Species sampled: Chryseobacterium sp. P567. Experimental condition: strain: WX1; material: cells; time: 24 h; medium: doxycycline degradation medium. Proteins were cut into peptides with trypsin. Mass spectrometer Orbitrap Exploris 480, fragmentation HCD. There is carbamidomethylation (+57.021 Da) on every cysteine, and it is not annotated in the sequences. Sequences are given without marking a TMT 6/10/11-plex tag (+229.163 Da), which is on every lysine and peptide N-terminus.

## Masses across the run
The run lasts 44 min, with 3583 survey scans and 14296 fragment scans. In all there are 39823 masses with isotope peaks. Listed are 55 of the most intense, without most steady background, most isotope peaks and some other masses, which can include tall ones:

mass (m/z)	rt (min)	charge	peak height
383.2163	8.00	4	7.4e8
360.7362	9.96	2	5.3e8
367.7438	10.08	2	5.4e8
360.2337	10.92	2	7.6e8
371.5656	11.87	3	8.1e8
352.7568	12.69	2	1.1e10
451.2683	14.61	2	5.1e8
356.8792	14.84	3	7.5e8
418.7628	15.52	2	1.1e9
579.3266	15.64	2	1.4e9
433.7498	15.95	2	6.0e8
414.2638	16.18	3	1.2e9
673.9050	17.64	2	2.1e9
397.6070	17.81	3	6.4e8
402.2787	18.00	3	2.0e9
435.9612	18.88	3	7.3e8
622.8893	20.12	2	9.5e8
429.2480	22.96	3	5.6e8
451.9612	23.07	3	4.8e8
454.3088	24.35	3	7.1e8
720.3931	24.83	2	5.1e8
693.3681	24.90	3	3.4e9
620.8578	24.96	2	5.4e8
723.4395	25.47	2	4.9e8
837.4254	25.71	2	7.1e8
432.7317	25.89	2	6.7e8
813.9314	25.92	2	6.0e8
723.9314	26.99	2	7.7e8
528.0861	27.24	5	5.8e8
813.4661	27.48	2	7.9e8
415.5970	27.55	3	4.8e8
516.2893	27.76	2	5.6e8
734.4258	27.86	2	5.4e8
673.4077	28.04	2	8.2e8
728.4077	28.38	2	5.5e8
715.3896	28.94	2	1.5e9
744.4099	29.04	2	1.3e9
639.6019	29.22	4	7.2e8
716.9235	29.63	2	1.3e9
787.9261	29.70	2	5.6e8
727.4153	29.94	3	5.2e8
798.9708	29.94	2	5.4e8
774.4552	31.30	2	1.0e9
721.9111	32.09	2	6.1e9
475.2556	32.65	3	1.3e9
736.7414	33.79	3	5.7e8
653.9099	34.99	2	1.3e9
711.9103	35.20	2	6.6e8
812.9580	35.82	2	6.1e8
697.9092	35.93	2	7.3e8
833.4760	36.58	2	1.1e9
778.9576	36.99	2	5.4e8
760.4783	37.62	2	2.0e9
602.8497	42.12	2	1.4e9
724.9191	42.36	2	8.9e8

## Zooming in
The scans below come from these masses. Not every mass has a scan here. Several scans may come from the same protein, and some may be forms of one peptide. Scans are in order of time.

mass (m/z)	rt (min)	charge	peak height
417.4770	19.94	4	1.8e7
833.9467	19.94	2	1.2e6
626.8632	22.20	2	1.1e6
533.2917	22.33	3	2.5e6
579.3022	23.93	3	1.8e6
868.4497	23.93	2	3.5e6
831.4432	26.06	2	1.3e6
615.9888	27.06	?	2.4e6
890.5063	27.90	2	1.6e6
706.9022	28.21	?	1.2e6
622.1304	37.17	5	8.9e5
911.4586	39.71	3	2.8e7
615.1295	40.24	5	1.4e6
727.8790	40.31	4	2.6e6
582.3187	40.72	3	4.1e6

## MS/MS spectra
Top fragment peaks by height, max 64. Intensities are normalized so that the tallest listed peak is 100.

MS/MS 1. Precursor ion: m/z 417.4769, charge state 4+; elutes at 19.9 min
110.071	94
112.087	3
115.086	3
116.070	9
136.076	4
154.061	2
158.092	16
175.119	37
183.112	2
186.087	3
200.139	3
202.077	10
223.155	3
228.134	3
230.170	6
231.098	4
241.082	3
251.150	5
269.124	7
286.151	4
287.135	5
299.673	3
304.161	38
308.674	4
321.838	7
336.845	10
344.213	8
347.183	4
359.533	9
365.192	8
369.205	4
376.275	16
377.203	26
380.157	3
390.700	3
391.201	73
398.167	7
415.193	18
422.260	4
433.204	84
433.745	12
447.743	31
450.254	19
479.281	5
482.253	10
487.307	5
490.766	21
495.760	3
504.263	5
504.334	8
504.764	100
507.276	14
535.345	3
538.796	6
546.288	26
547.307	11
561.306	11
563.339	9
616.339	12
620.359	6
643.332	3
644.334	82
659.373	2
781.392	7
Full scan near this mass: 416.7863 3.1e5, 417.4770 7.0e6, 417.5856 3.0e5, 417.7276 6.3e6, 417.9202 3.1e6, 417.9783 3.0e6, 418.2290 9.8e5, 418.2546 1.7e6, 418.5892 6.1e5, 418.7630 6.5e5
Fragment ions: 175.119 -> y1 +R | 304.161 -> y2 +E | 433.204 -> y3 +E | 546.288 -> y4 +I | 659.373 -> y5 +I | 344.213 -> b1 +N | 507.276 -> b2 +Y | 644.334 -> b3 +H | 781.392 -> b4 +H | 391.201 -> b4^2 | 447.743 -> b5^2 +L | 504.764 -> b6^2 +N | 336.845 -> b6^3 | 561.306 -> b7^2 +I | 158.092 -> y1-NH3 | 286.151 -> y2-H2O | 287.135 -> y2-NH3 | 415.193 -> y3-H2O | 495.760 -> b6-H2O^2 | 479.281 -> a2 | 616.339 -> a3 | 200.139 -> internal-LN-CO | 223.155 -> internal-HL-CO | 228.134 -> internal-LN | 251.150 -> internal-HL | 365.192 -> internal-HLN | 110.071 -> H immonium | 112.087 -> R-NH3 immonium | 136.076 -> Y immonium | 230.170 -> cleaved tag
Putative peptide: NYHHLNIIEER
Probability correct: 99%

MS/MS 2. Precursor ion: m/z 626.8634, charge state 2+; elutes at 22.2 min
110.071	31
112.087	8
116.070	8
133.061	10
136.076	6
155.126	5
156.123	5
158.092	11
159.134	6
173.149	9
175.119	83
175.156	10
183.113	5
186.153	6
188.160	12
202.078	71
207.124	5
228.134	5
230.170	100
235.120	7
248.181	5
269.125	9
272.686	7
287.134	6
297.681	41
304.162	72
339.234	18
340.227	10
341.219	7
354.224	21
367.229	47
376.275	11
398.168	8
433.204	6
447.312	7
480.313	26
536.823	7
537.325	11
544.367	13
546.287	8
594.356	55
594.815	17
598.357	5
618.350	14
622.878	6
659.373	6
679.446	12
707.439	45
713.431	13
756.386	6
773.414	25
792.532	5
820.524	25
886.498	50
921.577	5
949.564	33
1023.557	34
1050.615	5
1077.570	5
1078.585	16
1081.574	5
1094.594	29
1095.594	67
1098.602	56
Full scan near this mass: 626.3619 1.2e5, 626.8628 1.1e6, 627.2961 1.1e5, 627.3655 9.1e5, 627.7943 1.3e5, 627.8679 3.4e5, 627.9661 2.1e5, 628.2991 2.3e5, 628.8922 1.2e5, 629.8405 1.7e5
Against scan 1, the neutral mass is about 414.17 Da lighter. Shared peaks include scan 1's y1, y2, y3, y4 and y5. Shifted by that mass, divided by the ion's charge: that scan's b4 to 367.229 (b1 here), b7^2 to 354.224 (b4^2 here).
Fragment ions: 175.119 -> y1 +R | 304.162 -> y2 +E | 433.204 -> y3 +E | 546.287 -> y4 +I | 659.373 -> y5 +I | 773.414 -> y6 +N | 886.498 -> y7 +L | 367.229 -> b1 +H | 480.313 -> b2 +L | 594.356 -> b3 +N | 707.439 -> b4 +I | 354.224 -> b4^2 | 820.524 -> b5 +I | 949.564 -> b6 +E | 158.092 -> y1-NH3 | 287.134 -> y2-NH3 | 756.386 -> y6-NH3 | 339.234 -> a1 | 679.446 -> a4 | 792.532 -> a5 | 921.577 -> a6 | 618.350 -> parent-NH3^2 | 228.134 -> internal-LN | 341.219 -> internal-LNI | 110.071 -> H immonium | 112.087 -> R-NH3 immonium | 230.170 -> cleaved tag
Putative peptide: HLNIIEER
Probability correct: 99%

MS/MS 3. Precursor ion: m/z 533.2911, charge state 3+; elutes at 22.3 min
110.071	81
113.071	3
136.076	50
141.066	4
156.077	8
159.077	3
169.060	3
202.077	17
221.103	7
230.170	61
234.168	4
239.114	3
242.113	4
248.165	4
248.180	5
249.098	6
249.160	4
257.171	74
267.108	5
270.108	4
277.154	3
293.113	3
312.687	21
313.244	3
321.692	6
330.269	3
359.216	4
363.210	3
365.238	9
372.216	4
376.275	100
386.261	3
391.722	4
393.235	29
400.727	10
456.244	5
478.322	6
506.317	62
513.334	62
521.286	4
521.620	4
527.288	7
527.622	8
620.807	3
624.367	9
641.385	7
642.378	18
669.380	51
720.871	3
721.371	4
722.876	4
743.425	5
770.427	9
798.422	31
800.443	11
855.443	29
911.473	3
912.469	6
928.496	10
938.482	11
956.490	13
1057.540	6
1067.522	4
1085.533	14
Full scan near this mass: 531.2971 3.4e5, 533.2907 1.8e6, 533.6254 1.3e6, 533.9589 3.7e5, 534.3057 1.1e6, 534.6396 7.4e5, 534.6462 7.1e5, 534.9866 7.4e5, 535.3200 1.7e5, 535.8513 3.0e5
Fragment ions: 376.275 -> y1 +K | 513.334 -> y2 +H | 257.171 -> y2^2 | 642.378 -> y3 +E | 321.692 -> y3^2 | 743.425 -> y4 +T | 372.216 -> y4^2 | 800.443 -> y5 +G | 400.727 -> y5^2 | 393.235 -> b1 +Y | 506.317 -> b2 +L | 669.380 -> b3 +Y | 798.422 -> b4 +E | 855.443 -> b5 +G | 956.490 -> b6 +T | 1085.533 -> b7 +E | 624.367 -> y3-H2O | 312.687 -> y3-H2O^2 | 363.210 -> y4-H2O^2 | 391.722 -> y5-H2O^2 | 911.473 -> y6-H2O | 912.469 -> y6-NH3 | 456.244 -> y6-H2O^2 | 938.482 -> b6-H2O | 1067.522 -> b7-H2O | 365.238 -> a1 | 478.322 -> a2 | 641.385 -> a3 | 770.427 -> a4 | 928.496 -> a6 | 1057.540 -> a7 | 527.288 -> parent-H2O^3 | 527.622 -> parent-NH3^3 | 141.066 -> internal-GT-H2O | 159.077 -> internal-GT | 239.114 -> internal-EH-CO | 249.098 -> internal-EH-H2O | 249.160 -> internal-LY-CO | 267.108 -> internal-EH | 277.154 -> internal-LY | 293.113 -> internal-YE | 110.071 -> H immonium | 136.076 -> Y immonium | 230.170 -> cleaved tag
Putative peptide: YLYEGTEHK
Probability correct: 99%

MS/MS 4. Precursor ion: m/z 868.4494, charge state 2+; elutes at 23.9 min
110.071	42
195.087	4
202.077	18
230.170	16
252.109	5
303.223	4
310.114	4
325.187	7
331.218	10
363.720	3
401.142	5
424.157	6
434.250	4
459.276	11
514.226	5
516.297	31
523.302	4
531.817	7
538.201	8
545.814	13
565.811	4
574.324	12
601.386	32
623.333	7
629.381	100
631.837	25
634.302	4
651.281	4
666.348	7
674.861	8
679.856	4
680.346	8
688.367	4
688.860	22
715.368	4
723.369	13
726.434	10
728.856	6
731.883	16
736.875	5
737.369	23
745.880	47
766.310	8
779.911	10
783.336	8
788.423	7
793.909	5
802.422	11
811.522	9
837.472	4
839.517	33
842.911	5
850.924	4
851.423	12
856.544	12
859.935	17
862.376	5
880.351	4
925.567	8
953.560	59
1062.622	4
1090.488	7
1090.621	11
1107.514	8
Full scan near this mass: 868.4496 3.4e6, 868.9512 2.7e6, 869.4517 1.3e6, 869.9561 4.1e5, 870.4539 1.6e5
Fragment ions: 783.336 -> y7 | 1107.514 -> y10 +PLN | 331.218 -> b1 +T | 459.276 -> b2 +Q | 516.297 -> b3 +G | 629.381 -> b4 +L | 726.434 -> b5 +P | 839.517 -> b6 +L | 953.560 -> b7 +N | 1090.621 -> b8 +H | 545.814 -> b8^2 | 574.324 -> b9^2 +G | 631.837 -> b10^2 +D | 688.860 -> b11^2 +N | 745.880 -> b12^2 +N | 802.422 -> b13^2 +L | 766.310 -> y7-NH3 | 880.351 -> y8-NH3 | 1090.488 -> y10-NH3 | 565.811 -> b9-NH3^2 | 679.856 -> b11-H2O^2 | 680.346 -> b11-NH3^2 | 736.875 -> b12-H2O^2 | 737.369 -> b12-NH3^2 | 793.909 -> b13-NH3^2 | 303.223 -> a1 | 601.386 -> a4 | 811.522 -> a6 | 925.567 -> a7 | 1062.622 -> a8 | 859.935 -> parent-NH3^2 | 195.087 -> internal-HG | 252.109 -> internal-NH | 310.114 -> internal-HGD | 325.187 -> internal-PLN | 401.142 -> internal-GDNN | 424.157 -> internal-NHGD | 110.071 -> H immonium | 230.170 -> cleaved tag
Putative peptide: TQGLPLNHGDNNLN
Probability correct: 99%

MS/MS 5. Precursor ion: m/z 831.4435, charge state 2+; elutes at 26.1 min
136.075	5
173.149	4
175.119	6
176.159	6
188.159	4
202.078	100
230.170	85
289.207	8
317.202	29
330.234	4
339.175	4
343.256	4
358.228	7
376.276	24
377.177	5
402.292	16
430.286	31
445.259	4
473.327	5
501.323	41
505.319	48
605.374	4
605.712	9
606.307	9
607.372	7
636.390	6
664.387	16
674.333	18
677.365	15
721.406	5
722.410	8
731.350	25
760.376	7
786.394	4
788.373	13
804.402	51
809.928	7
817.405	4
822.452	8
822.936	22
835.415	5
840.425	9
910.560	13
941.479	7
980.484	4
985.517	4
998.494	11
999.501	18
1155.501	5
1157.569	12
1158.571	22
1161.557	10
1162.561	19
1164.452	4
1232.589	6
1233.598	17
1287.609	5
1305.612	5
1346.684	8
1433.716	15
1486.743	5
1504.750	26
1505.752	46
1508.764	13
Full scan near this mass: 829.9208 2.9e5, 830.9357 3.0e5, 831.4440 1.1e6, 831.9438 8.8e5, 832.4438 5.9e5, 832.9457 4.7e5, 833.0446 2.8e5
Fragment ions: 376.276 -> y1 +K | 505.319 -> y2 +E | 677.365 -> y4 +GD | 840.425 -> y5 +Y | 941.479 -> y6 +T | 998.494 -> y7 +G | 1161.557 -> y8 +Y | 1232.589 -> y9 +A | 317.202 -> b1 +S | 430.286 -> b2 +L | 501.323 -> b3 +A | 664.387 -> b4 +Y | 721.406 -> b5 +G | 822.452 -> b6 +T | 985.517 -> b7 +Y | 1157.569 -> b9 +GD | 980.484 -> y7-H2O | 289.207 -> a1 | 402.292 -> a2 | 473.327 -> a3 | 636.390 -> a4 | 822.936 -> parent-NH3^2 | 136.075 -> Y immonium | 230.170 -> cleaved tag
Putative peptide: SLAYGTYGDEK
Probability correct: 99%

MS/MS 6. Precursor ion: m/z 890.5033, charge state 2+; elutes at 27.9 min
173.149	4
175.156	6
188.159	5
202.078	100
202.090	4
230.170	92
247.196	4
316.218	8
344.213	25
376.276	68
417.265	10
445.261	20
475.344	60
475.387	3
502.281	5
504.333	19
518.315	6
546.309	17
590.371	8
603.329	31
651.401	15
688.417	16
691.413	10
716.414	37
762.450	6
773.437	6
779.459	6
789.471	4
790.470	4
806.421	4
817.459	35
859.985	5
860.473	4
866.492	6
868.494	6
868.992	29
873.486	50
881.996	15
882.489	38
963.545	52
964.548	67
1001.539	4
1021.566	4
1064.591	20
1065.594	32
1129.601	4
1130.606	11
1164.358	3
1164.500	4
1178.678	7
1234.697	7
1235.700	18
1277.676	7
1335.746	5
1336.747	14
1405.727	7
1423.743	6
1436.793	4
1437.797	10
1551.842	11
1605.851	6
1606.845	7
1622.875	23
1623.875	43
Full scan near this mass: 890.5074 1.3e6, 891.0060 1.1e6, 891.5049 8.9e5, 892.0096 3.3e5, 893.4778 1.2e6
Fragment ions: 376.276 -> y1 +K | 504.333 -> y2 +Q | 651.401 -> y3 +F | 779.459 -> y4 +Q | 866.492 -> y5 +S | 963.545 -> y6 +P | 1064.591 -> y7 +T | 1234.697 -> y9 +GI | 1335.746 -> y10 +T | 1436.793 -> y11 +T | 344.213 -> b1 +N | 445.261 -> b2 +T | 546.309 -> b3 +T | 603.329 -> b4 +G | 716.414 -> b5 +I | 817.459 -> b6 +T | 1001.539 -> b8 +PS | 1129.601 -> b9 +Q | 316.218 -> a1 | 417.265 -> a2 | 518.315 -> a3 | 688.417 -> a5 | 789.471 -> a6 | 881.996 -> parent-NH3^2 | 230.170 -> cleaved tag
Putative peptide: NTTGITPSQFQK
Probability correct: 99%

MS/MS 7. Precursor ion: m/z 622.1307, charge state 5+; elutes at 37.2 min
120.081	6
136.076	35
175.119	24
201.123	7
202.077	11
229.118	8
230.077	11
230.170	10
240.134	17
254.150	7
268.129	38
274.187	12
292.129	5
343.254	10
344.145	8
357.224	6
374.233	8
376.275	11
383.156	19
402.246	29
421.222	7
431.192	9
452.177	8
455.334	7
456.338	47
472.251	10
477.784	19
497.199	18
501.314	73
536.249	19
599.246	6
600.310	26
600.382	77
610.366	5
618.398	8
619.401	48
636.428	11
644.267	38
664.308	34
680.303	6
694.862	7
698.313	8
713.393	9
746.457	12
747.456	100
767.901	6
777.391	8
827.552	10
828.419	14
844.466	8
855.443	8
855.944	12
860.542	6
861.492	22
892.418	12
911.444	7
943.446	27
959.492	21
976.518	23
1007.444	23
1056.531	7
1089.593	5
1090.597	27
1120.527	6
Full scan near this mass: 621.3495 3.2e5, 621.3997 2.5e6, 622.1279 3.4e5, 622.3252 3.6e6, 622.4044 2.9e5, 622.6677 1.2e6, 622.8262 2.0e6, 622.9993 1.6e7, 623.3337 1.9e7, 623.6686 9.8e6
Fragment ions: 376.275 -> y1 +K | 694.862 -> b10^2 | 120.081 -> F immonium | 136.076 -> Y immonium | 230.170 -> cleaved tag
Putative peptide: GFLHLYNGQEAIPAGFTHAM(ox)DLTK at M+1
Probability correct: 25%
Alternative assignments: MPFAQGIDM(ox)AHNRLQELFRETK (5%); something unlisted (70%)
Another sequence also explains some of the peaks.

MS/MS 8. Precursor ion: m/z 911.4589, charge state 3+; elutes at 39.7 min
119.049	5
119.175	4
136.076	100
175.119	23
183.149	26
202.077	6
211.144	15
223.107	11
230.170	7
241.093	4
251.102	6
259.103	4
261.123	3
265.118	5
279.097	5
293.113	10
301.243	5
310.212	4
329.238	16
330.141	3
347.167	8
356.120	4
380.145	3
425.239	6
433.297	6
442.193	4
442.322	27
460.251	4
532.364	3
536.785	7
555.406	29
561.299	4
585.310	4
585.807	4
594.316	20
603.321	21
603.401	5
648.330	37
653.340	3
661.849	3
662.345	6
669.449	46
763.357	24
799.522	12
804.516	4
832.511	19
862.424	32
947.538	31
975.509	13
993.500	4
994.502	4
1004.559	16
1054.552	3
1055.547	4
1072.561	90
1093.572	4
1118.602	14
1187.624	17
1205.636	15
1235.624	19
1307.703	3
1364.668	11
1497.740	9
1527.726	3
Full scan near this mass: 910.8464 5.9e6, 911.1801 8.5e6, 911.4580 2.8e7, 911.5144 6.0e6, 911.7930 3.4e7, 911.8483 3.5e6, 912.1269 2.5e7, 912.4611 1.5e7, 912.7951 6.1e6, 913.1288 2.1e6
Fragment ions: 175.119 -> y1 +R | 347.167 -> y3 +GD | 460.251 -> y4 +I | 561.299 -> y5 +T | 648.330 -> y6 +S | 763.357 -> y7 +D | 862.424 -> y8 +V | 975.509 -> y9 +I | 1072.561 -> y10 +P | 536.785 -> y10^2 | 1235.624 -> y11 +Y | 1364.668 -> y12 +E | 1527.726 -> y13 +Y | 329.238 -> b1 +V | 442.322 -> b2 +I | 555.406 -> b3 +L | 669.449 -> b4 +N | 832.511 -> b5 +Y | 947.538 -> b6 +D | 1004.559 -> b7 +G | 1118.602 -> b8 +N | 1205.636 -> b9 +S | 1497.740 -> b11 +YE | 330.141 -> y3-NH3 | 1054.552 -> y10-H2O | 1187.624 -> b9-H2O | 301.243 -> a1 | 804.516 -> a5 | 183.149 -> internal-PI-CO | 211.144 -> internal-PI | 223.107 -> internal-SY-CO | 241.093 -> internal-GNS-H2O | 251.102 -> internal-SY | 259.103 -> internal-GNS | 261.123 -> internal-YP | 265.118 -> internal-YE-CO | 279.097 -> internal-YD | 293.113 -> internal-YE | 310.212 -> internal-PIV | 380.145 -> internal-SYE | 425.239 -> internal-PIVD | 136.076 -> Y immonium | 230.170 -> cleaved tag | 1055.547 -> y10-H2O isotope
Putative peptide: VILNYDGNSYEYPIVDSTIGDR
Probability correct: 99%

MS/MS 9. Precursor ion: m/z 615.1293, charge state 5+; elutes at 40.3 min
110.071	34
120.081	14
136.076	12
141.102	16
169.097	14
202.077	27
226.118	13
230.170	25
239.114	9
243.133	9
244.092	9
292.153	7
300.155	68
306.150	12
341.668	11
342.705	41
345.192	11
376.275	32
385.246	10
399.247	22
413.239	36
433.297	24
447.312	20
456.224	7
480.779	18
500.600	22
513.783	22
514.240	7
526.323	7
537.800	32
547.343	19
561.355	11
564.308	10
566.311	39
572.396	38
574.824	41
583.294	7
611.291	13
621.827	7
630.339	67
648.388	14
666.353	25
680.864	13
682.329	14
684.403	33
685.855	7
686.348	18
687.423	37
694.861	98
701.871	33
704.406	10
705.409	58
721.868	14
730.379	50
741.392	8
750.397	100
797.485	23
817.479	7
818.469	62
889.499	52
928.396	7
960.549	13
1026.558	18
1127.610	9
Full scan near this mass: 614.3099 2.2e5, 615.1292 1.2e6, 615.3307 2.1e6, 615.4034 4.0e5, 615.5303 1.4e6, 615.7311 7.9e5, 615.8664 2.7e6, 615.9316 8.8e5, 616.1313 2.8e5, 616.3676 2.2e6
Fragment ions: 376.275 -> y1 +K | 572.396 -> y3 +LT(-h2o) | 687.423 -> y4 +D | 818.469 -> y5 +M | 889.499 -> y6 +A | 1026.558 -> y7 +H | 513.783 -> y7^2 | 1127.610 -> y8 +T | 564.308 -> y8^2 | 666.353 -> y10^2 +GF | 701.871 -> y11^2 +A | 750.397 -> y12^2 +P | 500.600 -> y12^3 | 547.343 -> b3 +GFL | 684.403 -> b4 +H | 342.705 -> b4^2 | 797.485 -> b5 +L | 399.247 -> b5^2 | 960.549 -> b6 +Y | 480.779 -> b6^2 | 537.800 -> b7^2 +N | 566.311 -> b8^2 +G | 630.339 -> b9^2 +Q | 694.861 -> b10^2 +E | 730.379 -> b11^2 +A | 741.392 -> y12-H2O^2 | 621.827 -> b9-NH3^2 | 685.855 -> b10-H2O^2 | 686.348 -> b10-NH3^2 | 721.868 -> b11-NH3^2 | 141.102 -> internal-PA-CO | 169.097 -> internal-PA | 226.118 -> internal-PAG | 239.114 -> internal-TH | 611.291 -> internal-PAGFTH | 110.071 -> H immonium | 120.081 -> F immonium | 136.076 -> Y immonium | 230.170 -> cleaved tag
Putative peptide: GFLHLYNGQEAIPAGFTHAMDLT(-h2o)K
Probability correct: 90%

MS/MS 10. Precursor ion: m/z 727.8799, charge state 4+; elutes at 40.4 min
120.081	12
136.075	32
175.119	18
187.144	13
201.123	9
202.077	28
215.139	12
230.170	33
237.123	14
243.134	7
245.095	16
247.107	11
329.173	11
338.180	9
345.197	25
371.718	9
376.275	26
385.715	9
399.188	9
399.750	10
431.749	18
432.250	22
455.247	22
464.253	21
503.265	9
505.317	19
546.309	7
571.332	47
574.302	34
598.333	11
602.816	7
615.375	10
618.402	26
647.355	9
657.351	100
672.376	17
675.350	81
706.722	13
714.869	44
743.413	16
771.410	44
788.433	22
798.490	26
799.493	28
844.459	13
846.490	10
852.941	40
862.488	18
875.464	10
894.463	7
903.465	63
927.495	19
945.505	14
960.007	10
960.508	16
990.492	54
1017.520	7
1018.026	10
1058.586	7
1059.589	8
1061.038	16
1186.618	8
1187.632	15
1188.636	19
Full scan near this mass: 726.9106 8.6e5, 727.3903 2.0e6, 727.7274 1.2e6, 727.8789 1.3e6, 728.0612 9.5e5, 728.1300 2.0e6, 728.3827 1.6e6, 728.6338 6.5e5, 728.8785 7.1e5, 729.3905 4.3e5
Fragment ions: 175.119 -> y1 +R | 338.180 -> y2 +Y | 598.333 -> y4 +LF | 571.332 -> y7^2 +KGE | 657.351 -> y9^2 +GD | 714.869 -> y10^2 +D | 771.410 -> y11^2 +L | 852.941 -> y12^2 +Y | 903.465 -> y13^2 +T | 960.007 -> y14^2 +I | 1017.520 -> y15^2 +D | 1061.038 -> y16^2 +S | 345.197 -> b1 +N(deam) | 503.265 -> b3 +TG | 574.302 -> b4 +A | 675.350 -> b5 +T | 788.433 -> b6 +I | 875.464 -> b7 +S | 990.492 -> b8 +D | 894.463 -> y13-H2O^2 | 1186.618 -> b10-H2O | 546.309 -> a4 | 647.355 -> a5 | 187.144 -> internal-TI-CO | 201.123 -> internal-IS | 215.139 -> internal-TI | 243.134 -> internal-EL | 120.081 -> F immonium | 136.075 -> Y immonium | 230.170 -> cleaved tag | 960.508 -> y14^2 isotope | 1018.026 -> y15^2 isotope
Putative peptide: N(deam)TGATISDITYLDGDKGELFYR
Probability correct: 50%
Alternative assignments: N(deam)TGATLSDITYLDGDKGELFYR (50%)
Leucine and isoleucine cannot be told apart here.

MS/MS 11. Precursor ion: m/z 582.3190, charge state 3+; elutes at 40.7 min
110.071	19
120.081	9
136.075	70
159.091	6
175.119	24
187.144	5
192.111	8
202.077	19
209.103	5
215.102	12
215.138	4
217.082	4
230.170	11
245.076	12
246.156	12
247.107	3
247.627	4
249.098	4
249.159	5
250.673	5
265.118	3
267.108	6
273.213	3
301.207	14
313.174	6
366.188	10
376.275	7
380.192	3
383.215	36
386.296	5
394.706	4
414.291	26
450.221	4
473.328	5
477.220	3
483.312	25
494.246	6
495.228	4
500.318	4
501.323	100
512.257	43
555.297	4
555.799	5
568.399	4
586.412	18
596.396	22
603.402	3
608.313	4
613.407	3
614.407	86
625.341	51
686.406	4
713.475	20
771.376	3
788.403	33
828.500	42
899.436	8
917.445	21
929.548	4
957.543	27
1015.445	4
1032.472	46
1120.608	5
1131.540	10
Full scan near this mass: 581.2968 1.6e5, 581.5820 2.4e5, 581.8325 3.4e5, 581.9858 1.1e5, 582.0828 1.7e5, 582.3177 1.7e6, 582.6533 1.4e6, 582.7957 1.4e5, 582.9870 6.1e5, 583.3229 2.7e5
Fragment ions: 175.119 -> y1 +R | 246.156 -> y2 +A | 383.215 -> y3 +H | 192.111 -> y3^2 | 512.257 -> y4 +E | 625.341 -> y5 +L | 313.174 -> y5^2 | 788.403 -> y6 +Y | 394.706 -> y6^2 | 917.445 -> y7 +E | 1032.472 -> y8 +D | 1131.540 -> y9 +V | 301.207 -> b1 +A | 414.291 -> b2 +I | 501.323 -> b3 +S | 614.407 -> b4 +I | 713.475 -> b5 +V | 828.500 -> b6 +D | 957.543 -> b7 +E | 1120.608 -> b8 +Y | 366.188 -> y3-NH3 | 494.246 -> y4-H2O | 495.228 -> y4-NH3 | 247.627 -> y4-H2O^2 | 608.313 -> y5-NH3 | 771.376 -> y6-NH3 | 899.436 -> y7-H2O | 450.221 -> y7-H2O^2 | 1015.445 -> y8-NH3 | 483.312 -> b3-H2O | 596.396 -> b4-H2O | 273.213 -> a1 | 386.296 -> a2 | 473.328 -> a3 | 586.412 -> a4 | 929.548 -> a7 | 209.103 -> internal-HA | 215.102 -> internal-VD | 217.082 -> internal-DE-CO | 245.076 -> internal-DE | 249.098 -> internal-EH-H2O | 267.108 -> internal-EH | 380.192 -> internal-LEH | 110.071 -> H immonium | 136.075 -> Y immonium | 230.170 -> cleaved tag
Putative peptide: AISIVDEYLEHAR
Probability correct: 99%

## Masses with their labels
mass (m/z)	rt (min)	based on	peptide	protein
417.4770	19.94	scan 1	NYHHLNIIEER	DinB family protein (A0A411DJL6)
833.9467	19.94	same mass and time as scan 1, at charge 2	NYHHLNIIEER	DinB family protein (A0A411DJL6)
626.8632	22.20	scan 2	HLNIIEER	DinB family protein (A0A411DJL6)
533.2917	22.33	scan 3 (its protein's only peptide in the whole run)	YLYEGTEHK	rplM (rests on one peptide)
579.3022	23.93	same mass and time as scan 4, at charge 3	TQGLPLNHGDNNLN	Citrate synthase (A0A1Z3W7E1)
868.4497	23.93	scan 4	TQGLPLNHGDNNLN	Citrate synthase (A0A1Z3W7E1)
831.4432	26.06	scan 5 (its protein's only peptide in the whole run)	SLAYGTYGDEK	Peptidyl-prolyl cis-trans isomerase (A0A411DTB1) (rests on one peptide)
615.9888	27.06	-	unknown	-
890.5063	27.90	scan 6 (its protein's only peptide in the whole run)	NTTGITPSQFQK	AraC family transcriptional regulator (A0A411DPV1) (rests on one peptide)
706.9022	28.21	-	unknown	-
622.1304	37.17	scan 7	GFLHLYNGQEAIPAGFTHAM(ox)DLTK at M+1 (only a guess)	pdhA, if the peptide is right
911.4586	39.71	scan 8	VILNYDGNSYEYPIVDSTIGDR	Citrate synthase (A0A1Z3W7E1)
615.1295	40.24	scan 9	GFLHLYNGQEAIPAGFTHAMDLT(-h2o)K	pdhA
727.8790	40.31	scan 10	N(deam)TGATISDITYLDGDKGELFYR (I or L uncertain)	Citrate synthase (A0A1Z3W7E1)
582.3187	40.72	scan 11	AISIVDEYLEHAR	ppk1

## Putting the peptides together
- Scans 1 and 2: 2 peptides of DinB family protein (EU348_04460, A0A411DJL6, Chryseobacterium indologenes). These scans cover residues 152-162 of its 170 residues.
- Scans 4, 8 and 10: 3 peptides of Citrate synthase (EG352_17360, A0A1Z3W7E1, Chryseobacterium indologenes). These scans cover residues 6-27, 49-70 and 180-193 of its 428 residues.